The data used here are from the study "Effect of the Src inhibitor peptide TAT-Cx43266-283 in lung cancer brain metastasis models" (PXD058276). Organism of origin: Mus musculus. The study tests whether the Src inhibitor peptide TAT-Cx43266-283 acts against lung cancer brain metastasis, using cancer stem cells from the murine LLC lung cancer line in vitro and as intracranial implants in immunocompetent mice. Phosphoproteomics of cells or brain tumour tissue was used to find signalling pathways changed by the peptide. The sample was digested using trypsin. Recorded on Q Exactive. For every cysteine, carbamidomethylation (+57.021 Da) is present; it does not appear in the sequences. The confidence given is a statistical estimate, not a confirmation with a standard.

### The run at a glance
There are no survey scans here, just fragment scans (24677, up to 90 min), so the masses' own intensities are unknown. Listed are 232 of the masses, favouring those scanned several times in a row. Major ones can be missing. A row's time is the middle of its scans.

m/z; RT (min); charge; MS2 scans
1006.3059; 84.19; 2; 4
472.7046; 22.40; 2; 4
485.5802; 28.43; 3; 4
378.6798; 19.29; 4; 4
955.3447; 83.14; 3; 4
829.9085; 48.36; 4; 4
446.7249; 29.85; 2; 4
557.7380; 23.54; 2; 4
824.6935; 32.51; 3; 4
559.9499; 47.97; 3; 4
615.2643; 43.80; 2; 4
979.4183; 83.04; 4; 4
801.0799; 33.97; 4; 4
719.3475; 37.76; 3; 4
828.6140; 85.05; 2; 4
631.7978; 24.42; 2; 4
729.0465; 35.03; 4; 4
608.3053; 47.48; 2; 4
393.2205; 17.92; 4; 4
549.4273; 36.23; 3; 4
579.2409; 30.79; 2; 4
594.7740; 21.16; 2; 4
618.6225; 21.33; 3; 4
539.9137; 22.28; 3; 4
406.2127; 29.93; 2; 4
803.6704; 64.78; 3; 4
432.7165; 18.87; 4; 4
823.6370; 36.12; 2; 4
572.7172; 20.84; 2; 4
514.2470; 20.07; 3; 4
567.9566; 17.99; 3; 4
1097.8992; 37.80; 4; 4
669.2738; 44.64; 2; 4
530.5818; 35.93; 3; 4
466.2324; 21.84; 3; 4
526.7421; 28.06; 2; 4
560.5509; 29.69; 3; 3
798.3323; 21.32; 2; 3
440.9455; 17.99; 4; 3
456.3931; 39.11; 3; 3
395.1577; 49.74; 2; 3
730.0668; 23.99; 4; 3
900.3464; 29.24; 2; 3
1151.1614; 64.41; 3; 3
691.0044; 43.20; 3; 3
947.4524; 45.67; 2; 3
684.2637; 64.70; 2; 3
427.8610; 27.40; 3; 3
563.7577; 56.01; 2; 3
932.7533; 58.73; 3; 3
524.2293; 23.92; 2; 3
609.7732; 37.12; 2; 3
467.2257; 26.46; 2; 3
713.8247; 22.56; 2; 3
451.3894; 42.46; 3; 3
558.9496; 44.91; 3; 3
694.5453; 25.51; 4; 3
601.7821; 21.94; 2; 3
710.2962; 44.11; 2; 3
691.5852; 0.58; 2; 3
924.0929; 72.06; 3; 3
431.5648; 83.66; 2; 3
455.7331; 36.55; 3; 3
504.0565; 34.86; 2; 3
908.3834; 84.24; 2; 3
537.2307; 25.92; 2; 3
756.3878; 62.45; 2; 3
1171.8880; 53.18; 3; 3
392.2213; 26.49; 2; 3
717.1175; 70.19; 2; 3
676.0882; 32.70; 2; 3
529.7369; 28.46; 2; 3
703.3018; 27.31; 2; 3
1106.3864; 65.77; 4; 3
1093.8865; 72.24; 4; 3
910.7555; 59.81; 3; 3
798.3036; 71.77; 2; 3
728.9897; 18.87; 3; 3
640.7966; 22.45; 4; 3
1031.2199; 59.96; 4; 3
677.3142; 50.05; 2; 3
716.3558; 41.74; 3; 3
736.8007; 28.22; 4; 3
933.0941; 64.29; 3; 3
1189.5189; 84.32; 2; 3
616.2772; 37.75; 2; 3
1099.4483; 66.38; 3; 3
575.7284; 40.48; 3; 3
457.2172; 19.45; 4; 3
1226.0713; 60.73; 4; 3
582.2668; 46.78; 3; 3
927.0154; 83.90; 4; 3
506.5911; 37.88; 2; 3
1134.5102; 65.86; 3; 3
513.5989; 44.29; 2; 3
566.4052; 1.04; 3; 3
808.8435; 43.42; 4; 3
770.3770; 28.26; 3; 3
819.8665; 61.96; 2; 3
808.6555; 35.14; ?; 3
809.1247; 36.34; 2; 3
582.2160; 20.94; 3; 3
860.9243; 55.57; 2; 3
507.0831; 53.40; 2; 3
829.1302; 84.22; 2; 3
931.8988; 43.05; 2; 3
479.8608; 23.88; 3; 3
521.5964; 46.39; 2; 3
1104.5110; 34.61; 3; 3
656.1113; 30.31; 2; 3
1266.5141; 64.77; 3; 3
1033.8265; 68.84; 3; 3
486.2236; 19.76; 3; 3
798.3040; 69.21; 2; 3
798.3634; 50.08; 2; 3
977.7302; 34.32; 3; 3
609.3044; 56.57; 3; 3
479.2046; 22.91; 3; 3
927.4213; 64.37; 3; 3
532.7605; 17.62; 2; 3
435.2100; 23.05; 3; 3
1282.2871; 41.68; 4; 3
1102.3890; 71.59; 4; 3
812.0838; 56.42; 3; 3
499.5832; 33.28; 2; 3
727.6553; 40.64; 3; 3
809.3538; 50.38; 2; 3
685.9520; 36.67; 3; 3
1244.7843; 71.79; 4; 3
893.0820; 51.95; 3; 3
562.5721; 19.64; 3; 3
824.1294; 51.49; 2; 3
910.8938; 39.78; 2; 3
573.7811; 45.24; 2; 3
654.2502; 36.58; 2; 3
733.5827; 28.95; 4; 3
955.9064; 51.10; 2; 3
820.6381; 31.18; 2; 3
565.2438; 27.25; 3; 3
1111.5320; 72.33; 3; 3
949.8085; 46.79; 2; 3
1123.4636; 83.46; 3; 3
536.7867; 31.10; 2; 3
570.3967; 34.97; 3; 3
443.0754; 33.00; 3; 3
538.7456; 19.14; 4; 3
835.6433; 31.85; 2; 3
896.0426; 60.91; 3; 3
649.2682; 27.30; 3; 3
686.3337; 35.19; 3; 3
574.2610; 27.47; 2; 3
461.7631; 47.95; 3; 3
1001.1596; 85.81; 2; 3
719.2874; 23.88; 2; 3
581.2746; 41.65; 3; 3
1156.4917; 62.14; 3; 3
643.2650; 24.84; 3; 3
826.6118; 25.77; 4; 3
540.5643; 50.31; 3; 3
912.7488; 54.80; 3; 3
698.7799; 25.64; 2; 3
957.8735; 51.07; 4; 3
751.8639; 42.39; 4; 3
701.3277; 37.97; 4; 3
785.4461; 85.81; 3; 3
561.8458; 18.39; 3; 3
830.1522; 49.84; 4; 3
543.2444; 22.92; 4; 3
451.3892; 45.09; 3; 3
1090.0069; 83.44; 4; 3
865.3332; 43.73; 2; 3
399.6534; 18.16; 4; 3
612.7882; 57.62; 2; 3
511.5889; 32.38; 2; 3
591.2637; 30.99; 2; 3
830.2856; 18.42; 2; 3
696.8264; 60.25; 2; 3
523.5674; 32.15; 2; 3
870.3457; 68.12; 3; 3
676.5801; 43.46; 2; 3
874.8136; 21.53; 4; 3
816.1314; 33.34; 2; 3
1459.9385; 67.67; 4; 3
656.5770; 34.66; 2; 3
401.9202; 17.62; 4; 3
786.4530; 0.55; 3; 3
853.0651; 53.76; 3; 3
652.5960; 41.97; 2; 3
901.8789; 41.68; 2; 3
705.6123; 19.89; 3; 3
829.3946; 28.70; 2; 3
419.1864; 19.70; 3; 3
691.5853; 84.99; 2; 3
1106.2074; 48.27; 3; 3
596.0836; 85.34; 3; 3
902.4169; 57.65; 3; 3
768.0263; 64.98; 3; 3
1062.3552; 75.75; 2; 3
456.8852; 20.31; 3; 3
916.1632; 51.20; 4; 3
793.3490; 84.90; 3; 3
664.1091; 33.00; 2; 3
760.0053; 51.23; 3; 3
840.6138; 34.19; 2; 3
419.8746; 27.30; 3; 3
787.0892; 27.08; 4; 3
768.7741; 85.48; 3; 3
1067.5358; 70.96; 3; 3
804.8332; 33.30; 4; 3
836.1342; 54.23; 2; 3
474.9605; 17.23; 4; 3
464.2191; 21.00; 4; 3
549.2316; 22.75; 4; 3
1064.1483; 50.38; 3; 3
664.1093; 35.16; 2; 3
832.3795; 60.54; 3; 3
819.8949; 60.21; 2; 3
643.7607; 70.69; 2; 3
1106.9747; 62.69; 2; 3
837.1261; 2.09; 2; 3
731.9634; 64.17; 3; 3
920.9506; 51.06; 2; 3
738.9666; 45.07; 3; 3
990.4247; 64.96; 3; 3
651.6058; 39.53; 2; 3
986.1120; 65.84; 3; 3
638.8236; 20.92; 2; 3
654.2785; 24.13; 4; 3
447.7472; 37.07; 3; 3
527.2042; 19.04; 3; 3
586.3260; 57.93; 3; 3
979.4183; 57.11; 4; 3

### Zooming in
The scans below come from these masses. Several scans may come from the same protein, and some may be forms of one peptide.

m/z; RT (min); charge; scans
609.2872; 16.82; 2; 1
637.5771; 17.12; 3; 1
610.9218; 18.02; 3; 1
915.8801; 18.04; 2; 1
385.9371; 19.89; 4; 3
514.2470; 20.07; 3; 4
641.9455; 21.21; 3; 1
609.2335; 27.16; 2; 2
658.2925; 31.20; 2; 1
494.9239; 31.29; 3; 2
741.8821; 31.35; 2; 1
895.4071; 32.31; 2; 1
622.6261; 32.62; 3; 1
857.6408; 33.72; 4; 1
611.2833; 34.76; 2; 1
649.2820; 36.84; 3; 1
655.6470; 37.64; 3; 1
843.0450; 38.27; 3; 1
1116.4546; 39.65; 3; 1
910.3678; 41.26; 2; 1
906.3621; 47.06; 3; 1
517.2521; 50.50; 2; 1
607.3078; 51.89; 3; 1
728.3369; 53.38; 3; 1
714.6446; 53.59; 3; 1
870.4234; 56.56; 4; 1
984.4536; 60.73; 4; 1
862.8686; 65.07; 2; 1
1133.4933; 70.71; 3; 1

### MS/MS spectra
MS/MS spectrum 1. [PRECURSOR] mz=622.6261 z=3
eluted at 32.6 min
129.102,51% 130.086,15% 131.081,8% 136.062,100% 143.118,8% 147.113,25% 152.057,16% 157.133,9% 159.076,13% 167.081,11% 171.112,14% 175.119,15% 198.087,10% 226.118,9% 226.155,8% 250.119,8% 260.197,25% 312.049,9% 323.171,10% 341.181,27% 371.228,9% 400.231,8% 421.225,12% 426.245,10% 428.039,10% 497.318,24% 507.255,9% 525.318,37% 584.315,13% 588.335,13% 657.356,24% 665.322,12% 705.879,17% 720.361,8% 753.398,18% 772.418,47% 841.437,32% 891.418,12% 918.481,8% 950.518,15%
Annotated peaks: y1-H2O = 129.102, y1-NH3 = 130.086, a2 = 143.118, y1 = 147.113, b2 = 171.112, y2 = 260.197, internal PDK = 341.181, y3-H2O = 371.228, y8-H3PO4²⁺ = 421.225, y5 = 588.335, y6-H2O = 657.356, y15-H3PO4²⁺ = 720.361, y7 = 772.418, y8-H3PO4 = 841.437
Candidates, best first:
1) LGTGGGGSPDKS(+79.97)PSAQELK [fairly high]
Source protein: E3 ubiquitin-protein ligase CHIP (Stub1, Q9WUD1)

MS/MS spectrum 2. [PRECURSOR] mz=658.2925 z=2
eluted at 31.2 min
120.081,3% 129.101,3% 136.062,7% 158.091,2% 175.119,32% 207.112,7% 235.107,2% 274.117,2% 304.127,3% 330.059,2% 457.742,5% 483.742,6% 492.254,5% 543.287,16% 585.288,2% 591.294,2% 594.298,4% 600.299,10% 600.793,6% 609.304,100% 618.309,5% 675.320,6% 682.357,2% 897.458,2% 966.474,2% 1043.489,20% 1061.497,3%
Annotated peaks: F immonium = 120.081, y1-NH3 = 158.091, y1 = 175.119, a2 = 207.112, b2 = 235.107, b3-H3PO4 = 304.127, y8²⁺ = 457.742, y9-H3PO4²⁺ = 492.254, y5 = 543.287, precursor-H3PO4²⁺ = 609.304, b6-H3PO4 = 675.320, y6-NH3 = 682.357, y8-NH3 = 897.458, b10-H3PO4 = 1043.489
Candidates, best first:
1) SFS(+79.97)SQRPGVDR [fairly high]
Source protein: Protein PRRC2C (Prrc2c, Q3TLH4)

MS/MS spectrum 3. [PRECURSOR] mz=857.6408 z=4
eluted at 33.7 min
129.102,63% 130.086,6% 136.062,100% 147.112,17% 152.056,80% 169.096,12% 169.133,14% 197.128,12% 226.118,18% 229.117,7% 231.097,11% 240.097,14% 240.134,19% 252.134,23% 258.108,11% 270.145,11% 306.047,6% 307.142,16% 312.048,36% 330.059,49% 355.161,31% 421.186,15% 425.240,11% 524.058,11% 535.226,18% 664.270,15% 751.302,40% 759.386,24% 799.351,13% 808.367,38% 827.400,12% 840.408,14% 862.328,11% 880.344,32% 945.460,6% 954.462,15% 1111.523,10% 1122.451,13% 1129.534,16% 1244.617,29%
Annotated peaks: y1-H2O = 129.102, y1-NH3 = 130.086, y1 = 147.112, b2-H2O = 240.097, internal PAT-H2O = 252.134, b2 = 258.108, internal PAT = 270.145, y2 = 307.142, internal EPQ = 355.161, y3 = 421.186, internal EPVV = 425.240, y4 = 535.226, y5 = 664.270, y6 = 751.302, b14²⁺ = 840.408, y7-H2O = 862.328, y7 = 880.344, b16-H2O²⁺ = 945.460, b16²⁺ = 954.462, b9-H2O = 1111.523, y9 = 1122.451, b9 = 1129.534
Candidates, best first:
1) EQEKEEKVEPQEPVVEPATENQESENNCK [fairly high]
Source protein: Protein PRRC2C (Prrc2c, Q3TLH4)

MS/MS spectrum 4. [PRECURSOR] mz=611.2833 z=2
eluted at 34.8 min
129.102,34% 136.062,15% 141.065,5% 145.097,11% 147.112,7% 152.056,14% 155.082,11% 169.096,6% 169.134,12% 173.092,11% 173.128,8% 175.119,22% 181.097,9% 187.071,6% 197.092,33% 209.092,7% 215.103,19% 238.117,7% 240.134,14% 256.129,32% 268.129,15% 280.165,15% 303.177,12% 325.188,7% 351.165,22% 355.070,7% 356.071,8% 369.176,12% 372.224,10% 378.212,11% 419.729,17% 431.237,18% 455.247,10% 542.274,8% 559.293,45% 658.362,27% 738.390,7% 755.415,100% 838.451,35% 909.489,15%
Annotated peaks: internal TA-CO = 145.097, internal TA-H2O = 155.082, internal TA = 173.092, y1 = 175.119, b2-H2O = 197.092, b2 = 215.103, b3-H2O = 268.129, y2 = 303.177, internal PVQ = 325.188, b4-H3PO4 = 369.176, y6²⁺ = 378.212, y7-H3PO4²⁺ = 419.729, y3 = 431.237, y8-H3PO4²⁺ = 455.247, y4 = 559.293, y5 = 658.362, y6-NH3 = 738.390, y6 = 755.415, y7-H3PO4 = 838.451, y8-H3PO4 = 909.489
Candidates, best first:
1) (+42.01)-ATAT(+79.97)PVQQQR [high]
Source protein: Lamin-B1 (Lmnb1, P14733)

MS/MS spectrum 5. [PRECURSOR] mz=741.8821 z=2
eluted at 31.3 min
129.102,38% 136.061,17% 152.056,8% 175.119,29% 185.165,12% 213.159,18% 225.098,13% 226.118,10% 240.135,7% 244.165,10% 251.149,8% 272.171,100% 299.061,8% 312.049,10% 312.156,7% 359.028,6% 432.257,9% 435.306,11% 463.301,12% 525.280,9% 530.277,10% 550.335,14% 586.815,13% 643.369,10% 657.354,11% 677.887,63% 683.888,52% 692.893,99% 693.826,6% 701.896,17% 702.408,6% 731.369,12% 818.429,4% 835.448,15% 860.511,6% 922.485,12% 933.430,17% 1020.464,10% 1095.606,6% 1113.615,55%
Annotated peaks: y1 = 175.119, a2 = 185.165, b2 = 213.159, internal HS = 225.098, internal LH = 251.149, y2 = 272.171, a4 = 435.306, b4 = 463.301, y5-H3PO4 = 525.280, y10-H3PO4²⁺ = 530.277, b5 = 550.335, y11-H3PO4²⁺ = 586.815, precursor-H3PO4²⁺ = 692.893, y8-H3PO4 = 835.448, b8 = 860.511, y9-H3PO4 = 922.485, y8 = 933.430, y9 = 1020.464, b11-H3PO4 = 1113.615
Candidates, best first:
1) VLLHSPGRPSS(+79.97)PR [fairly high]
Source protein: PDZ and LIM domain protein 2 (Pdlim2, Q8R1G6)

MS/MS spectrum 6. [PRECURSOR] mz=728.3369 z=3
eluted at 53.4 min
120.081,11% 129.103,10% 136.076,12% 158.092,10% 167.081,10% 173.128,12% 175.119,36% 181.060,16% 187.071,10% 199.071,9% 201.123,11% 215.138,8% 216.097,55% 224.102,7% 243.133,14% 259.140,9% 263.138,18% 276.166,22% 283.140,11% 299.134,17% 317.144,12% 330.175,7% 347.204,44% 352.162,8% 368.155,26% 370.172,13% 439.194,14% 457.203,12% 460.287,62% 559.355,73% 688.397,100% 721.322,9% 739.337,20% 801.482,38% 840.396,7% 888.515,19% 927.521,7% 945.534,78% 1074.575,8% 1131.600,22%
Annotated peaks: y1-NH3 = 158.092, internal SL-CO = 173.128, y1 = 175.119, internal GE = 187.071, b2-NH3 = 199.071, internal SL = 201.123, internal LE-CO = 215.138, b2 = 216.097, internal LE = 243.133, y2-NH3 = 259.140, y2 = 276.166, internal PGQ = 283.140, b3-H2O = 299.134, b3 = 317.144, y3-NH3 = 330.175, y3 = 347.204, b4-H2O = 370.172, b5-H3PO4 = 457.203, y4 = 460.287, y5 = 559.355, y6 = 688.397, b8-H3PO4 = 739.337, y7 = 801.482, y8 = 888.515, y9-H2O = 927.521, y9 = 945.534, y10 = 1074.575, y11 = 1131.600
Candidates, best first:
1) SQTAS(+79.97)PGQTNGEGSLEVLATR [fairly high]
2) SQTASPGQT(+79.97)NGEGSLEVLATR [very low]
3) SQT(+79.97)ASPGQTNGEGSLEVLATR [very low]
Source protein: PDZ and LIM domain protein 2 (Pdlim2, Q8R1G6)

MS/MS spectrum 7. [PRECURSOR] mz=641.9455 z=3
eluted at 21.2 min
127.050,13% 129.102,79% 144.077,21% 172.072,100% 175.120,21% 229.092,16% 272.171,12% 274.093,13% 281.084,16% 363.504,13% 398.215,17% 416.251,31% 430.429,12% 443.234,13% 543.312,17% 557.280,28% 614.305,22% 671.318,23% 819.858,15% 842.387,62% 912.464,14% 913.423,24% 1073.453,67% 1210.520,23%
Annotated peaks: a2 = 144.077, b2 = 172.072, y1 = 175.120, b3 = 229.092, y2 = 272.171, y5 = 443.234, y7 = 557.280, y8 = 614.305, y9 = 671.318, y20²⁺ = 819.858, y11 = 842.387, y12 = 913.423, y13 = 1073.453, y14 = 1210.520
Candidates, best first:
1) NGGGGGGSGLHCAGNGGGGGGGPR [high]
Source protein: Sorting nexin-27 (Snx27, Q3UHD6)

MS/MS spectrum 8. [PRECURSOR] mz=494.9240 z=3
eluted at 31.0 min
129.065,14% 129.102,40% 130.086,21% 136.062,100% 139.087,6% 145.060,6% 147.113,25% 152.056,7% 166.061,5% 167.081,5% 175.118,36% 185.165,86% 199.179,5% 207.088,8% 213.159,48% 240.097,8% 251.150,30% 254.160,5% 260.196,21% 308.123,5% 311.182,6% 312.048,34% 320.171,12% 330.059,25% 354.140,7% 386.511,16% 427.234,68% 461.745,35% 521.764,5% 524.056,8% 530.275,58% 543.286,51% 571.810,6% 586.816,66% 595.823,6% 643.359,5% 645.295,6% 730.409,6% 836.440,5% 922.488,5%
Annotated peaks: y1 = 175.118, a2 = 185.165, b2 = 213.159, internal LH = 251.150, y2-H2O = 254.160, internal PGR = 311.182, y10³⁺ = 386.511, y8²⁺ = 427.234, b8-H2O²⁺ = 461.745, y10-H3PO4²⁺ = 530.275, y5 = 543.286, y11-H3PO4²⁺ = 586.816, y12-H3PO4²⁺ = 643.359, y8-NH3 = 836.440, y9-H3PO4 = 922.488
Candidates, best first:
1) VLLHS(+79.97)PGRPSSPR [high]
Source protein: PDZ and LIM domain protein 2 (Pdlim2, Q8R1G6)

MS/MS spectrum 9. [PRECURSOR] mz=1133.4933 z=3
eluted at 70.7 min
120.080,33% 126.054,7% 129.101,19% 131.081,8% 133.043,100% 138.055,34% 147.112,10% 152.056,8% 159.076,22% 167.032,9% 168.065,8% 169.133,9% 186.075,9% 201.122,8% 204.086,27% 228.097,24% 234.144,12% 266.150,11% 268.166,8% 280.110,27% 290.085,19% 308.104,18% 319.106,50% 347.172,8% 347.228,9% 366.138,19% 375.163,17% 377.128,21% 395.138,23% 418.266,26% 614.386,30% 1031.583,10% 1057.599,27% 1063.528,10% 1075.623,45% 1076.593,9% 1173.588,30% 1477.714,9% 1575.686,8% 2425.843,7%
Annotated peaks: F immonium = 120.080, y1-H2O = 129.101, a2 = 131.081, C(cam) immonium = 133.043, y1 = 147.112, b2 = 159.076, y4-NH3²⁺ = 201.122, y2 = 234.144, internal PVA = 268.166, b3 = 319.106, y3 = 347.228, y4 = 418.266, y6 = 614.386, y11 = 1173.588
Candidates, best first:
1) SACFS(+79.97)PVSLSPRPCS(+79.97)PFSTPPPTS(+79.97)PVALSK [very low]
2) SACFS(+79.97)PVSLS(+79.97)PRPCSPFSTPPPTS(+79.97)PVALSK [very low]
3) SACFSPVSLS(+79.97)PRPCS(+79.97)PFSTPPPTS(+79.97)PVALSK [very low]
4) SACFS(+79.97)PVS(+79.97)LSPRPCSPFSTPPPTS(+79.97)PVALSK [very low]
Source protein: PDZ and LIM domain protein 2 (Pdlim2, Q8R1G6), if the peptide is right

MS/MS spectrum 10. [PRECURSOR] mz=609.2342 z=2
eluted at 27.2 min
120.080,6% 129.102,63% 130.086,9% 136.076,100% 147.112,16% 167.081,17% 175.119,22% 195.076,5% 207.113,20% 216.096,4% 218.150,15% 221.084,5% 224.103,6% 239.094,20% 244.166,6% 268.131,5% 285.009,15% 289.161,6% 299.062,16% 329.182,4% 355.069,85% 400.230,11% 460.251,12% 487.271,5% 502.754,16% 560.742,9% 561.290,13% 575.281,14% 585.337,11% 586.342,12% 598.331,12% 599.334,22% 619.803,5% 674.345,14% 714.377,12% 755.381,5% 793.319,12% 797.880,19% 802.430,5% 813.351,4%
Annotated peaks: -
Candidates, best first: no peptide assigned

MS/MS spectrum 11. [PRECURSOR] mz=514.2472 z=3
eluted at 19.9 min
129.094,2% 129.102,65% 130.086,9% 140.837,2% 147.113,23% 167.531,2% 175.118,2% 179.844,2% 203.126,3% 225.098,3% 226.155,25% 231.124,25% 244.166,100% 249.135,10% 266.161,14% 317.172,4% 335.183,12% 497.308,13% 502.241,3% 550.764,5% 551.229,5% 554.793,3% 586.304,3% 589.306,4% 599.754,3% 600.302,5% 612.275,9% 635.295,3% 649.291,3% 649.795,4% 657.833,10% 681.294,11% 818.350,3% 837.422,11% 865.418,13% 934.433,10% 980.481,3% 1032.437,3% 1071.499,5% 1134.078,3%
Annotated peaks: y1-H2O = 129.102, y1-NH3 = 130.086, y1 = 147.113, y2-H2O = 226.155, y2 = 244.166, b2-NH3 = 249.135, b2 = 266.161, b3-H3PO4 = 335.183, y5 = 497.308, b9-H3PO4²⁺ = 502.241, b10-H3PO4²⁺ = 550.764, b9²⁺ = 551.229, y10²⁺ = 554.793, y11-H3PO4²⁺ = 589.306, b10²⁺ = 599.754, b11-H3PO4²⁺ = 600.302, internal PDRQD = 612.275, b11²⁺ = 649.291, b11²⁺ isotope = 649.795, y12-H3PO4²⁺ = 657.833
Candidates, best first:
1) KHS(+79.97)PDRQDGPVPK [high]
Source protein: G-patch domain and KOW motifs-containing protein (Gpkow, Q56A08)

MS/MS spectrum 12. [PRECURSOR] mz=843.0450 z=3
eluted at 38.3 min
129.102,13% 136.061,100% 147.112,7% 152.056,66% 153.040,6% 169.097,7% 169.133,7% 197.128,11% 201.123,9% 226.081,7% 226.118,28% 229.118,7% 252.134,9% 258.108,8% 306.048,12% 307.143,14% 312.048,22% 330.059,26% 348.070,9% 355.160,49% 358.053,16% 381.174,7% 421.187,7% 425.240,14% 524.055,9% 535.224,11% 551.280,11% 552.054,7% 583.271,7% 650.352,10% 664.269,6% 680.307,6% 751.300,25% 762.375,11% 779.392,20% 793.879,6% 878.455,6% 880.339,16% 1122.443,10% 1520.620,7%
Compared with scan 3, the neutral mass is about 900.42 Da lighter. The peaks in common include scan 3's y1, y2, y3, y4, y5, y6, y7 and y9. Shifted by that mass: that scan's b9 to 229.118 (b2 here).
Annotated peaks: y1-H2O = 129.102, y1 = 147.112, a2 = 201.123, b2 = 229.118, y2 = 307.143, internal EPQ = 355.160, y3 = 421.187, internal EPVV = 425.240, y4 = 535.224, internal PQEPV = 551.280, b5 = 583.271, internal PQEPVV = 650.352, y5 = 664.269, y6 = 751.300, b7-NH3 = 762.375, b7 = 779.392, b8 = 878.455, y7 = 880.339, y9 = 1122.443, y13 = 1520.620
Candidates, best first:
1) VEPQEPVVEPATENQESENNCK [high]
Source protein: Protein PRRC2C (Prrc2c, Q3TLH4)

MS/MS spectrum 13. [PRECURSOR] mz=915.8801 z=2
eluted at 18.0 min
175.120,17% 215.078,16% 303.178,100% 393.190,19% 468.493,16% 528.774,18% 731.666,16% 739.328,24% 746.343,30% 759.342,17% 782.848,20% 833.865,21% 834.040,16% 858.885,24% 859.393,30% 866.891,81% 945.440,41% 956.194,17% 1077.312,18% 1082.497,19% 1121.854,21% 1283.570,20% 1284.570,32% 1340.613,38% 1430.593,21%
Annotated peaks: y1 = 175.120, y2 = 303.178, b4-H3PO4 = 393.190, y13²⁺ = 739.328, y6 = 746.343, y14²⁺ = 782.848, b9-H3PO4 = 859.393, precursor-H3PO4²⁺ = 866.891, y8 = 945.440, y9 = 1082.497, y11 = 1283.570, y12 = 1340.613, b14-H3PO4 = 1430.593
Candidates, best first:
1) S(+79.97)VSHGSNHAQNAEEQR [medium]
2) SVS(+79.97)HGSNHAQNAEEQR [very low]
Source protein: Protein PRRC2C (Prrc2c, Q3TLH4)

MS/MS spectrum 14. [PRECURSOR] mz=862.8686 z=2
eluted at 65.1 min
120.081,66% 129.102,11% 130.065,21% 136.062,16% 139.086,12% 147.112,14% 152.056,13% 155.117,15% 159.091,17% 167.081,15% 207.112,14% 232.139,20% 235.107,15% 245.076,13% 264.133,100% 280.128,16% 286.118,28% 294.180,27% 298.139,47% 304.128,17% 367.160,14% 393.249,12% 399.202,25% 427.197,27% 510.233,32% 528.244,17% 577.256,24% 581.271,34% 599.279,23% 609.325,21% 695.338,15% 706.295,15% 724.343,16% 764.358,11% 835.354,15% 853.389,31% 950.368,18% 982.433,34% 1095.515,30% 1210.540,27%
Annotated peaks: F immonium = 120.081, y1-H2O = 129.102, y1 = 147.112, a2 = 207.112, b2 = 235.107, y2 = 294.180, b3-H3PO4 = 304.128, y3 = 393.249, y7²⁺ = 427.197, y5 = 609.325, y6 = 724.343, y7 = 853.389, y8 = 982.433, y9 = 1095.515, y10 = 1210.540
Candidates, best first:
1) FSS(+79.97)LDLEEDSEVFK [fairly high]
2) FS(+79.97)SLDLEEDSEVFK [very low]
Source protein: PDZ and LIM domain protein 2 (Pdlim2, Q8R1G6)

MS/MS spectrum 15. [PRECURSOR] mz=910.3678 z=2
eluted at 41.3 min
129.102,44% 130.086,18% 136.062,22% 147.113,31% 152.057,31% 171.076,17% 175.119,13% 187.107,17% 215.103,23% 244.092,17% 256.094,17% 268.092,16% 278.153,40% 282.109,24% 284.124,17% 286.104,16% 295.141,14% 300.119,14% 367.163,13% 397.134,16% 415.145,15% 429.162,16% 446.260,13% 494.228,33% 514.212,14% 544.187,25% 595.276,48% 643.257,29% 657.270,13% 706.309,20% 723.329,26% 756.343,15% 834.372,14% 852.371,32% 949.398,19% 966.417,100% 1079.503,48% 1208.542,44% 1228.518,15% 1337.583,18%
Annotated peaks: y1-H2O = 129.102, y1-NH3 = 130.086, y1 = 147.113, a2 = 187.107, b2 = 215.103, internal NE = 244.092, y2 = 278.153, b3-H3PO4 = 284.124, y4 = 494.228, b5-H3PO4 = 514.212, y5 = 595.276, b6-H3PO4 = 643.257, y6-NH3 = 706.309, y6 = 723.329, b7-H3PO4 = 756.343, y7-H2O = 834.372, y7 = 852.371, y8-NH3 = 949.398, y8 = 966.417, y9 = 1079.503, y10 = 1208.542, y11 = 1337.583
Candidates, best first:
1) VDS(+79.97)TEEINEQTSEMK [fairly high]
2) VDST(+79.97)EEINEQTSEMK [very low]
Source protein: Rho GTPase-activating protein 30 (Arhgap30, Q640N3)

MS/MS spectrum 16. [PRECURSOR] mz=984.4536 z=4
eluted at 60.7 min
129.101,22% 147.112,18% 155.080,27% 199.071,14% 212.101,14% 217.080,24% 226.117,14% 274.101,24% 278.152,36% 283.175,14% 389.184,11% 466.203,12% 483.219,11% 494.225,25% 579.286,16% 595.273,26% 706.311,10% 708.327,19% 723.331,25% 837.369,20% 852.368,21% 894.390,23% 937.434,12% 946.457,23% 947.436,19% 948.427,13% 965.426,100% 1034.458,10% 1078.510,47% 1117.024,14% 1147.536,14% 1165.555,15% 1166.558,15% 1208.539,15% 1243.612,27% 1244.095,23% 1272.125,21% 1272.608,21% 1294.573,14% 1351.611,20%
Against scan 15, this peptide measures about 2115.06 Da heavier. Recurring here: scan 15's y1, y2, y4, y5, y6, y7 and y10.
Annotated peaks: a2 = 129.101, y1 = 147.112, internal GP = 155.080, internal SE-H2O = 199.071, internal GPG = 212.101, internal SE = 217.080, internal SEG = 274.101, y2 = 278.152, y3-H2O = 389.184, b5 = 466.203, b10²⁺ = 483.219, y4 = 494.225, b6 = 579.286, y5 = 595.273, y6-NH3 = 706.311, b7 = 708.327, y6 = 723.331, b8 = 837.369, y7 = 852.368, b9 = 894.390, a10 = 937.434, b10 = 965.426, b11 = 1078.510, y19-H3PO4²⁺ = 1117.024, b12-H2O = 1147.536, y20-H3PO4²⁺ = 1166.558, y10 = 1208.539, y22-H3PO4²⁺ = 1243.612, b13 = 1294.573, b14 = 1351.611
Candidates, best first:
1) GVGDHLEEGALSEGPGVELLRVDS(+79.97)TEEINEQTSEMK [medium]
2) GVGDHLEEGALSEGPGVELLRVDST(+79.97)EEINEQTSEMK [very low]
Source protein: Rho GTPase-activating protein 30 (Arhgap30, Q640N3)

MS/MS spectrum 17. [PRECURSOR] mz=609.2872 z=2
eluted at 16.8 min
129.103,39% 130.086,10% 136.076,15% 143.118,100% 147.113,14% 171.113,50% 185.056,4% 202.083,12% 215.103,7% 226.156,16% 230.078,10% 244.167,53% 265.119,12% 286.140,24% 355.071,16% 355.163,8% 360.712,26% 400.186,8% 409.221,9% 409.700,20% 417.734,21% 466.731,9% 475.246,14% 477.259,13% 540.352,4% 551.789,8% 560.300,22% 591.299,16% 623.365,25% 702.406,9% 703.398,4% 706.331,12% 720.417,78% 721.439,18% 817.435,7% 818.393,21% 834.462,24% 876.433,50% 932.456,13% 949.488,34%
Annotated peaks: y1-H2O = 129.103, y1-NH3 = 130.086, a2 = 143.118, y1 = 147.113, b2 = 171.113, internal DN-CO = 202.083, internal VD = 215.103, y2-H2O = 226.156, internal DN = 230.078, y2 = 244.167, b3 = 286.140, y7-H3PO4²⁺ = 360.712, b4 = 400.186, y7²⁺ = 409.700, y8-H3PO4²⁺ = 417.734, y9-H3PO4²⁺ = 475.246, precursor-H3PO4²⁺ = 560.300, y6-H3PO4 = 623.365, y7-H3PO4 = 720.417, y7 = 818.393, y8-H3PO4 = 834.462, b9-H3PO4 = 876.433, y9-H3PO4 = 949.488
Candidates, best first:
1) AVDNPPRGS(+79.97)PK [high]
Source protein: RNA polymerase II-associated protein 3 (Rpap3, Q9D706)

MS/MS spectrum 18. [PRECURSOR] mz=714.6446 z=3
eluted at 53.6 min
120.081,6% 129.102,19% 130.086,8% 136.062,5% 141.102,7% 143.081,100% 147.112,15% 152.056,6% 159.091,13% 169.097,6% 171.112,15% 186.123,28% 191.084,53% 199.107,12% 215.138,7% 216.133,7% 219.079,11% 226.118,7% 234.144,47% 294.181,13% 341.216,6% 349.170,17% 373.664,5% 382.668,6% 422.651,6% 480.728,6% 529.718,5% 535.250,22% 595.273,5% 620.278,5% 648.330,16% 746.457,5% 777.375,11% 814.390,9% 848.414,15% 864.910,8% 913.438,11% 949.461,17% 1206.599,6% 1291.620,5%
Annotated peaks: y1-H2O = 129.102, y1-NH3 = 130.086, y1 = 147.112, W immonium = 159.091, internal PT-CO = 171.112, a2 = 191.084, internal PT = 199.107, internal LT = 215.138, y2-H2O = 216.133, b2 = 219.079, y2 = 234.144, y3 = 349.170, y4 = 535.250, y5 = 648.330, y6 = 777.375, y15-H3PO4²⁺ = 814.390, y7 = 848.414, y16-H3PO4²⁺ = 864.910, y17-H3PO4²⁺ = 913.438, y8 = 949.461, y11 = 1206.599
Candidates, best first:
1) SMPTS(+79.97)QSHGSLTAELWDSK [low]
2) SMPTSQS(+79.97)HGSLTAELWDSK [low]
3) SMPTSQSHGS(+79.97)LTAELWDSK [very low]
Source protein: Protein PRRC2C (Prrc2c, Q3TLH4)

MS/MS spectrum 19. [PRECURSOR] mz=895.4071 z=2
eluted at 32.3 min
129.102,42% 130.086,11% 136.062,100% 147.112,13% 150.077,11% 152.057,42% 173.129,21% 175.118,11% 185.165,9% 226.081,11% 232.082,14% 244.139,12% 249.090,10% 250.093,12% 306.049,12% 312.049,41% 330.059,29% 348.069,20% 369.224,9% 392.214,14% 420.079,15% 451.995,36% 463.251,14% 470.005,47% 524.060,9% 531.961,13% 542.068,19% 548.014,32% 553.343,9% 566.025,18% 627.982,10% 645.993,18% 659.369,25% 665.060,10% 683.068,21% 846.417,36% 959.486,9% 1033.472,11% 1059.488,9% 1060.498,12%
Annotated peaks: y1-H2O = 129.102, y1-NH3 = 130.086, y1 = 147.112, b2 = 244.139, y4 = 392.214, y5 = 463.251, y7 = 659.369, precursor-H3PO4²⁺ = 846.417, b10-H3PO4 = 1033.472
Candidates, best first:
1) RSSFS(+79.97)EGQTAPVASGTK [very low]
2) RSS(+79.97)FSEGQTAPVASGTK [very low]
3) RSSFSEGQT(+79.97)APVASGTK [very low]
4) RS(+79.97)SFSEGQTAPVASGTK [very low]
Source protein: Run domain Beclin-1-interacting and cysteine-rich domain-containing protein (Rubcn, Q80U62)

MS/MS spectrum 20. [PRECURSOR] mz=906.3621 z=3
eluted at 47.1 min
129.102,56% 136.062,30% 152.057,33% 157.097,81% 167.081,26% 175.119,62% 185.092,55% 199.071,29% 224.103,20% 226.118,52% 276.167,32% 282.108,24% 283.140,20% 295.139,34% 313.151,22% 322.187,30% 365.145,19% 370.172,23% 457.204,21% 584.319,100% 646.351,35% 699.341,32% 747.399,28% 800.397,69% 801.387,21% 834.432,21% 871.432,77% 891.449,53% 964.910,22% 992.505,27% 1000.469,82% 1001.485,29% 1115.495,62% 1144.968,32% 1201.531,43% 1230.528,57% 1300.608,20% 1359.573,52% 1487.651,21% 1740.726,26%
Annotated peaks: a2 = 157.097, b2-H2O = 167.081, y1 = 175.119, b2 = 185.092, internal PQ = 226.118, internal PQG = 283.140, b3-H2O = 295.139, b3 = 313.151, y2 = 322.187, b4 = 370.172, b5 = 457.204, y4 = 584.319, y5 = 699.341, y6 = 800.397, y7 = 871.432, y8 = 1000.469, y9 = 1115.495, y10 = 1230.528, y11 = 1359.573, y12 = 1487.651
Candidates, best first:
1) SPQGSSES(+79.97)TSSDKEDDEATDYVFR [very low]
2) SPQGSSESTS(+79.97)SDKEDDEATDYVFR [very low]
3) SPQGSS(+79.97)ESTSSDKEDDEATDYVFR [very low]
4) SPQGSSESTSS(+79.97)DKEDDEATDYVFR [very low]
Source protein: Small G protein signaling modulator 1 (Sgsm1, Q8BPQ7)

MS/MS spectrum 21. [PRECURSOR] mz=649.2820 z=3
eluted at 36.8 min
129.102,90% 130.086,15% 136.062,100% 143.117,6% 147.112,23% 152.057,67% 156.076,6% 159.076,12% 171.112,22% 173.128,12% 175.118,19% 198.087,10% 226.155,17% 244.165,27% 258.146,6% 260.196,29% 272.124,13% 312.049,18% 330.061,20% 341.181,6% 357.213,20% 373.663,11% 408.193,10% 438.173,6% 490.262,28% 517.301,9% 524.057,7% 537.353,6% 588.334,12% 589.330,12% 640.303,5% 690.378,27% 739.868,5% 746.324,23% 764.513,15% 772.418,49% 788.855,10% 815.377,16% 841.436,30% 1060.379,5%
Compared with scan 1, the neutral mass is about 79.97 Da heavier. Recurring here: scan 1's b2, y1, y2, y5 and y7.
Annotated peaks: y1-H2O = 129.102, y1-NH3 = 130.086, a2 = 143.117, y1 = 147.112, b2 = 171.112, a3 = 244.165, y2 = 260.196, internal PDK = 341.181, y4 = 517.301, y5 = 588.334, y11²⁺ = 640.303, y7 = 772.418, y16-H3PO4²⁺ = 788.855, y8-H3PO4 = 841.436
Candidates, best first:
1) LGTGGGGS(+79.97)PDKS(+79.97)PSAQELK [fairly high]
Source protein: E3 ubiquitin-protein ligase CHIP (Stub1, Q9WUD1)

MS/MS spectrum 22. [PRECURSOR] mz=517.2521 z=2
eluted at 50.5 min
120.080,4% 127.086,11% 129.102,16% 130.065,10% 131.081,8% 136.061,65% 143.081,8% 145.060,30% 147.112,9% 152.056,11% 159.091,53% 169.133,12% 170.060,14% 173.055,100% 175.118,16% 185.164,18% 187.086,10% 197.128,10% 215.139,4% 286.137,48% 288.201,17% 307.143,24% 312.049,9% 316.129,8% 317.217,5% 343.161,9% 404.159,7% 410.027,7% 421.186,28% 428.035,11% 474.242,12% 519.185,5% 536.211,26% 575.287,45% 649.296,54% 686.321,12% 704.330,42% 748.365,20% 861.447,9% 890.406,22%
Annotated peaks: -
Candidates, best first: unknown

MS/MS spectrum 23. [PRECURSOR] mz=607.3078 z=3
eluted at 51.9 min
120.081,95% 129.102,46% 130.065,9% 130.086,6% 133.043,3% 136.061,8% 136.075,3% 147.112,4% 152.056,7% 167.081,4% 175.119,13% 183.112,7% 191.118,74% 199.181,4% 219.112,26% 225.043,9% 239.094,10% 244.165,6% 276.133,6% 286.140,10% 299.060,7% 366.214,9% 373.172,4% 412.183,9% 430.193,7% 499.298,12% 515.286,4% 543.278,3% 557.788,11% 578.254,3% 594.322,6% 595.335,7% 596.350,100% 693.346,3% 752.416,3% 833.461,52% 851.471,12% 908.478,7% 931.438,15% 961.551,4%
Annotated peaks: F immonium = 120.081, y1 = 175.119, a2 = 191.118, b2 = 219.112, b3 = 276.133, internal GID = 286.140, internal SGID = 373.172, y5 = 499.298, y12-H3PO4²⁺ = 595.335, y6 = 596.350, y16-H3PO4²⁺ = 752.416, y9-H3PO4 = 833.461, y9 = 931.438, y10-H3PO4 = 961.551
Candidates, best first:
1) AFGSGIDIKPGT(+79.97)PPIGGR [fairly high]
Source protein: Protein PRRC2C (Prrc2c, Q3TLH4)

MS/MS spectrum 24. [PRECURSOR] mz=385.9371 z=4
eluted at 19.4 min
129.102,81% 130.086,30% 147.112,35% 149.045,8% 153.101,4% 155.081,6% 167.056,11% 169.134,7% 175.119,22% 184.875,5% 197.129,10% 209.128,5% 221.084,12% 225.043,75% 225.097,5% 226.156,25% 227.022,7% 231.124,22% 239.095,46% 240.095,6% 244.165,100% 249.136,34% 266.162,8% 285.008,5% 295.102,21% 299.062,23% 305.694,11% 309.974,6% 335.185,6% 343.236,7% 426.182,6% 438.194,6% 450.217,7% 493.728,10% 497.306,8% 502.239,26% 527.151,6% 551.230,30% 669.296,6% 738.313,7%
Same neutral mass as scan 11, in a different charge state and at about the same time. The peaks in common include that scan's b2, b9²⁺, y1, y2 and y5.
Annotated peaks: y1-H2O = 129.102, y1-NH3 = 130.086, y1 = 147.112, y2-H2O = 226.156, y2 = 244.165, b2-NH3 = 249.136, b2 = 266.162, b3-H3PO4 = 335.185, y3 = 343.236, y5 = 497.306, b9-H3PO4²⁺ = 502.239, b9²⁺ = 551.230, internal PDRQDG = 669.296
Candidates, best first:
1) KHS(+79.97)PDRQDGPVPK [high]
Source protein: G-patch domain and KOW motifs-containing protein (Gpkow, Q56A08)

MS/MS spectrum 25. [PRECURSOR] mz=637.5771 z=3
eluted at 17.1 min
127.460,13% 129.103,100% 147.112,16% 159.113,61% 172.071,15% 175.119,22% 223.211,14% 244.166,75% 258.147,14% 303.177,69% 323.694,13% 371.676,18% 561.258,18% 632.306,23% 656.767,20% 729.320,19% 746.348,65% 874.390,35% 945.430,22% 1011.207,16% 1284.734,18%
Annotated peaks: y1 = 175.119, y2 = 303.177, y4 = 561.258, y5 = 632.306, y6-NH3 = 729.320, y6 = 746.348, y7 = 874.390, y8 = 945.430
Candidates, best first:
1) S(+79.97)VS(+79.97)HGSNHAQNAEEQR [very low]
2) SVS(+79.97)HGS(+79.97)NHAQNAEEQR [very low]
3) S(+79.97)VSHGS(+79.97)NHAQNAEEQR [very low]
Source protein: Protein PRRC2C (Prrc2c, Q3TLH4)

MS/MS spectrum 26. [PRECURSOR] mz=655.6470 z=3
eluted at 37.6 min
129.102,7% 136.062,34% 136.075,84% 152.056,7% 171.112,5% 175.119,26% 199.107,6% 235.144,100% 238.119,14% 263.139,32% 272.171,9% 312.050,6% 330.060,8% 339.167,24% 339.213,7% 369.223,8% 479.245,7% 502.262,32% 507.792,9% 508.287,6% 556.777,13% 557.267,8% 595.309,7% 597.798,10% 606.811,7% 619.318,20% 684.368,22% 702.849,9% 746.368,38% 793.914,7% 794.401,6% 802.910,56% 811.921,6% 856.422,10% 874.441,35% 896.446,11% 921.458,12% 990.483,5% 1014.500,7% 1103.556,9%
Annotated peaks: Y immonium = 136.075, internal PT-CO = 171.112, y1 = 175.119, internal PT = 199.107, a2 = 235.144, b2 = 263.139, y4 = 502.262, y10-H3PO4²⁺ = 595.309, y6-H3PO4 = 684.368, y12-H3PO4²⁺ = 702.849, y13-H3PO4²⁺ = 746.368, y14-H3PO4²⁺ = 802.910, y8-H3PO4 = 896.446
Candidates, best first:
1) YVLSSQHRPDIS(+79.97)PTER [high]
Source protein: Afadin (Afdn, Q9QZQ1)

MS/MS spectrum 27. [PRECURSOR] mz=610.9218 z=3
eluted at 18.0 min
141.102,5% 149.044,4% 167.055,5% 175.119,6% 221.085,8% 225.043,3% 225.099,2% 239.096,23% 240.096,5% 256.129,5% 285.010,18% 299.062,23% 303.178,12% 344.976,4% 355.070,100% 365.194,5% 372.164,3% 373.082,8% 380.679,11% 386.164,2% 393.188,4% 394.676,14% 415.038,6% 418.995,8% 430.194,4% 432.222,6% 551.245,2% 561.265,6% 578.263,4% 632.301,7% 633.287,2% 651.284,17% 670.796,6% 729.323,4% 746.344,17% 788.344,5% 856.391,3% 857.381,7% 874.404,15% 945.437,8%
Annotated peaks: y1 = 175.119, b3-H3PO4 = 256.129, y2 = 303.178, b4-H3PO4 = 393.188, b8-H3PO4²⁺ = 394.676, b9-H3PO4²⁺ = 430.194, y3 = 432.222, b11-H3PO4²⁺ = 551.245, y4 = 561.265, precursor-H3PO4³⁺ = 578.263, y5 = 632.301, y11-H2O²⁺ = 633.287, b7-H3PO4 = 651.284, y12²⁺ = 670.796, y6-NH3 = 729.323, y6 = 746.344, b8-H3PO4 = 788.344, y7-H2O = 856.391, y7-NH3 = 857.381, y7 = 874.404, y8 = 945.437
Candidates, best first:
1) SVS(+79.97)HGSNHAQNAEEQR [low]
2) S(+79.97)VSHGSNHAQNAEEQR [low]
3) SVSHGS(+79.97)NHAQNAEEQR [very low]
Source protein: Protein PRRC2C (Prrc2c, Q3TLH4)

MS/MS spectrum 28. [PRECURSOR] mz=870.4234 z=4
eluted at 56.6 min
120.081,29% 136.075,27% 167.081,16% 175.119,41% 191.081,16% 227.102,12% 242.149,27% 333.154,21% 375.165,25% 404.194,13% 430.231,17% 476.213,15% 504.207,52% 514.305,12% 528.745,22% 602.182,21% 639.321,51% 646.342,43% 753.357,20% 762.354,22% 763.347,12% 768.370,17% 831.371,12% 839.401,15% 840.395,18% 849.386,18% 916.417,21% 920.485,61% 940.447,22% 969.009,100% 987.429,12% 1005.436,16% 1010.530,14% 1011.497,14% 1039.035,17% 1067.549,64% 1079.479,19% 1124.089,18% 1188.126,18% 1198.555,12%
Annotated peaks: F immonium = 120.081, y1 = 175.119, internal IGA = 242.149, b3 = 333.154, b4 = 404.194, y4 = 514.305, y18³⁺ = 646.342, y17²⁺ = 920.485, y18²⁺ = 969.009, y19-H3PO4²⁺ = 1010.530, y20-H3PO4²⁺ = 1039.035, y21-H3PO4²⁺ = 1067.549, y22-H3PO4²⁺ = 1124.089, y24-H3PO4²⁺ = 1188.126
Candidates, best first:
1) FGQAATMEGIGAIGGT(+79.97)PPAFNRPAPGAEFAPNKR [fairly high]
Source protein: Non-POU domain-containing octamer-binding protein (Nono, Q99K48)

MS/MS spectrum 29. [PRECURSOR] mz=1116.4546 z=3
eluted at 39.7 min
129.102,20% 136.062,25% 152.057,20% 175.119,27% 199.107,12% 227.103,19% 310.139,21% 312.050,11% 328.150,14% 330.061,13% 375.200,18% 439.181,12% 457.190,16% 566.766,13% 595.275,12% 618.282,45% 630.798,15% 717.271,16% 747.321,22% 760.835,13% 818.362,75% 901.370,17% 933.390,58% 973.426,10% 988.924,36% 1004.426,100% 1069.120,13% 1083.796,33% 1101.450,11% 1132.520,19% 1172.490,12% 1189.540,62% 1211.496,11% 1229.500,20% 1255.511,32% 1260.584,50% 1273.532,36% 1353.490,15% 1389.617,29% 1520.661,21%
Annotated peaks: y1 = 175.119, internal TP = 199.107, internal PE = 227.103, internal TPE-H2O = 310.139, internal TPE = 328.150, y3 = 375.200, internal PETE = 457.190, y11²⁺ = 566.766, y12²⁺ = 595.275, y6 = 618.282, y13²⁺ = 630.798, internal PETEME = 717.271, y7 = 747.321, y15²⁺ = 760.835, y8 = 818.362, b8-H3PO4 = 901.370, y9 = 933.390, y19²⁺ = 988.924, y10 = 1004.426, precursor-H3PO4³⁺ = 1083.796, b10-H3PO4 = 1101.450, y11 = 1132.520, y12 = 1189.540, y13 = 1260.584, b12-H3PO4 = 1273.532, b12-H2O = 1353.490, y14 = 1389.617, y15 = 1520.661
Candidates, best first:
1) STS(+79.97)DNREEAEATPETEMEAGKADAEGGEAER [low]
2) ST(+79.97)SDNREEAEATPETEMEAGKADAEGGEAER [very low]
3) S(+79.97)TSDNREEAEATPETEMEAGKADAEGGEAER [very low]
Source protein: Rho GTPase-activating protein 30 (Arhgap30, Q640N3)

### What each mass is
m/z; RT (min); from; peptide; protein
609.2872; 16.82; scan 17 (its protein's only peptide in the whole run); AVDNPPRGS(+79.97)PK; Rpap3 (rests on one peptide)
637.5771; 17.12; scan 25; S(+79.97)VS(+79.97)HGSNHAQNAEEQR (site uncertain); Prrc2c
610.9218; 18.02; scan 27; SVS(+79.97)HGSNHAQNAEEQR (site uncertain); Prrc2c
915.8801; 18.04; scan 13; S(+79.97)VSHGSNHAQNAEEQR (site uncertain); Prrc2c
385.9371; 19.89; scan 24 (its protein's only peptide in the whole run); KHS(+79.97)PDRQDGPVPK; Gpkow (rests on one peptide)
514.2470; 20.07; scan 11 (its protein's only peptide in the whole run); KHS(+79.97)PDRQDGPVPK; Gpkow (rests on one peptide)
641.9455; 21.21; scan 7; NGGGGGGSGLHCAGNGGGGGGGPR; Snx27
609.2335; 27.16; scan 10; unlabelled; -
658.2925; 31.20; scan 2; SFS(+79.97)SQRPGVDR; Prrc2c
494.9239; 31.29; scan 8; VLLHS(+79.97)PGRPSSPR; Pdlim2
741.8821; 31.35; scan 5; VLLHSPGRPSS(+79.97)PR; Pdlim2
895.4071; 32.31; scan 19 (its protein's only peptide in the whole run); RSSFS(+79.97)EGQTAPVASGTK (site uncertain); Rubcn (rests on one peptide)
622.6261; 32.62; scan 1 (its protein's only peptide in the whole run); LGTGGGGSPDKS(+79.97)PSAQELK; Stub1 (rests on one peptide)
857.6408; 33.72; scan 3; EQEKEEKVEPQEPVVEPATENQESENNCK; Prrc2c
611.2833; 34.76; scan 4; (+42.01)-ATAT(+79.97)PVQQQR; Lmnb1
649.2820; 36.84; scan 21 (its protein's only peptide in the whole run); LGTGGGGS(+79.97)PDKS(+79.97)PSAQELK; Stub1 (rests on one peptide)
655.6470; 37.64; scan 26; YVLSSQHRPDIS(+79.97)PTER; Afdn
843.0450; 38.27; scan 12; VEPQEPVVEPATENQESENNCK; Prrc2c
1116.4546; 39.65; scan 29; STS(+79.97)DNREEAEATPETEMEAGKADAEGGEAER (site uncertain); Arhgap30
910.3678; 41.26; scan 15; VDS(+79.97)TEEINEQTSEMK (site uncertain); Arhgap30
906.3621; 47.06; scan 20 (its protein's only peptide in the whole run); SPQGSSES(+79.97)TSSDKEDDEATDYVFR (site uncertain); Sgsm1 (rests on one peptide)
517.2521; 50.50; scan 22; unlabelled; -
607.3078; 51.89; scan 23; AFGSGIDIKPGT(+79.97)PPIGGR; Prrc2c
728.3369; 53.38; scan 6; SQTAS(+79.97)PGQTNGEGSLEVLATR (site uncertain); Pdlim2
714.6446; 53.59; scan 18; SMPTS(+79.97)QSHGSLTAELWDSK (site uncertain); Prrc2c
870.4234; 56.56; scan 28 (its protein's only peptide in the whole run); FGQAATMEGIGAIGGT(+79.97)PPAFNRPAPGAEFAPNKR; Nono (rests on one peptide)
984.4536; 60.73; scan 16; GVGDHLEEGALSEGPGVELLRVDS(+79.97)TEEINEQTSEMK (site uncertain); Arhgap30
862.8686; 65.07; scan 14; FSS(+79.97)LDLEEDSEVFK (site uncertain); Pdlim2
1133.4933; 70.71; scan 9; SACFS(+79.97)PVSLSPRPCS(+79.97)PFSTPPPTS(+79.97)PVALSK (only a guess); Pdlim2, if the peptide is right

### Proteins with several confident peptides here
- Scans 2, 3, 12, 13, 18, 23, 25 and 27: 6 peptides of Protein PRRC2C (Prrc2c, Q3TLH4). These scans cover residues 570-598, 899-914, 1514-1524, 1929-1947 and 2614-2631 of its 2846 residues.
- Scans 5, 6, 8 and 14: 3 peptides of PDZ and LIM domain protein 2 (Pdlim2, Q8R1G6). These scans cover residues 83-103 and 195-221 of its 349 residues. Scan 9 may belong here too.
- Scans 15, 16 and 29: 3 peptides of Rho GTPase-activating protein 30 (Arhgap30, Q640N3). These scans cover residues 669-699 and 852-887 of its 1101 residues.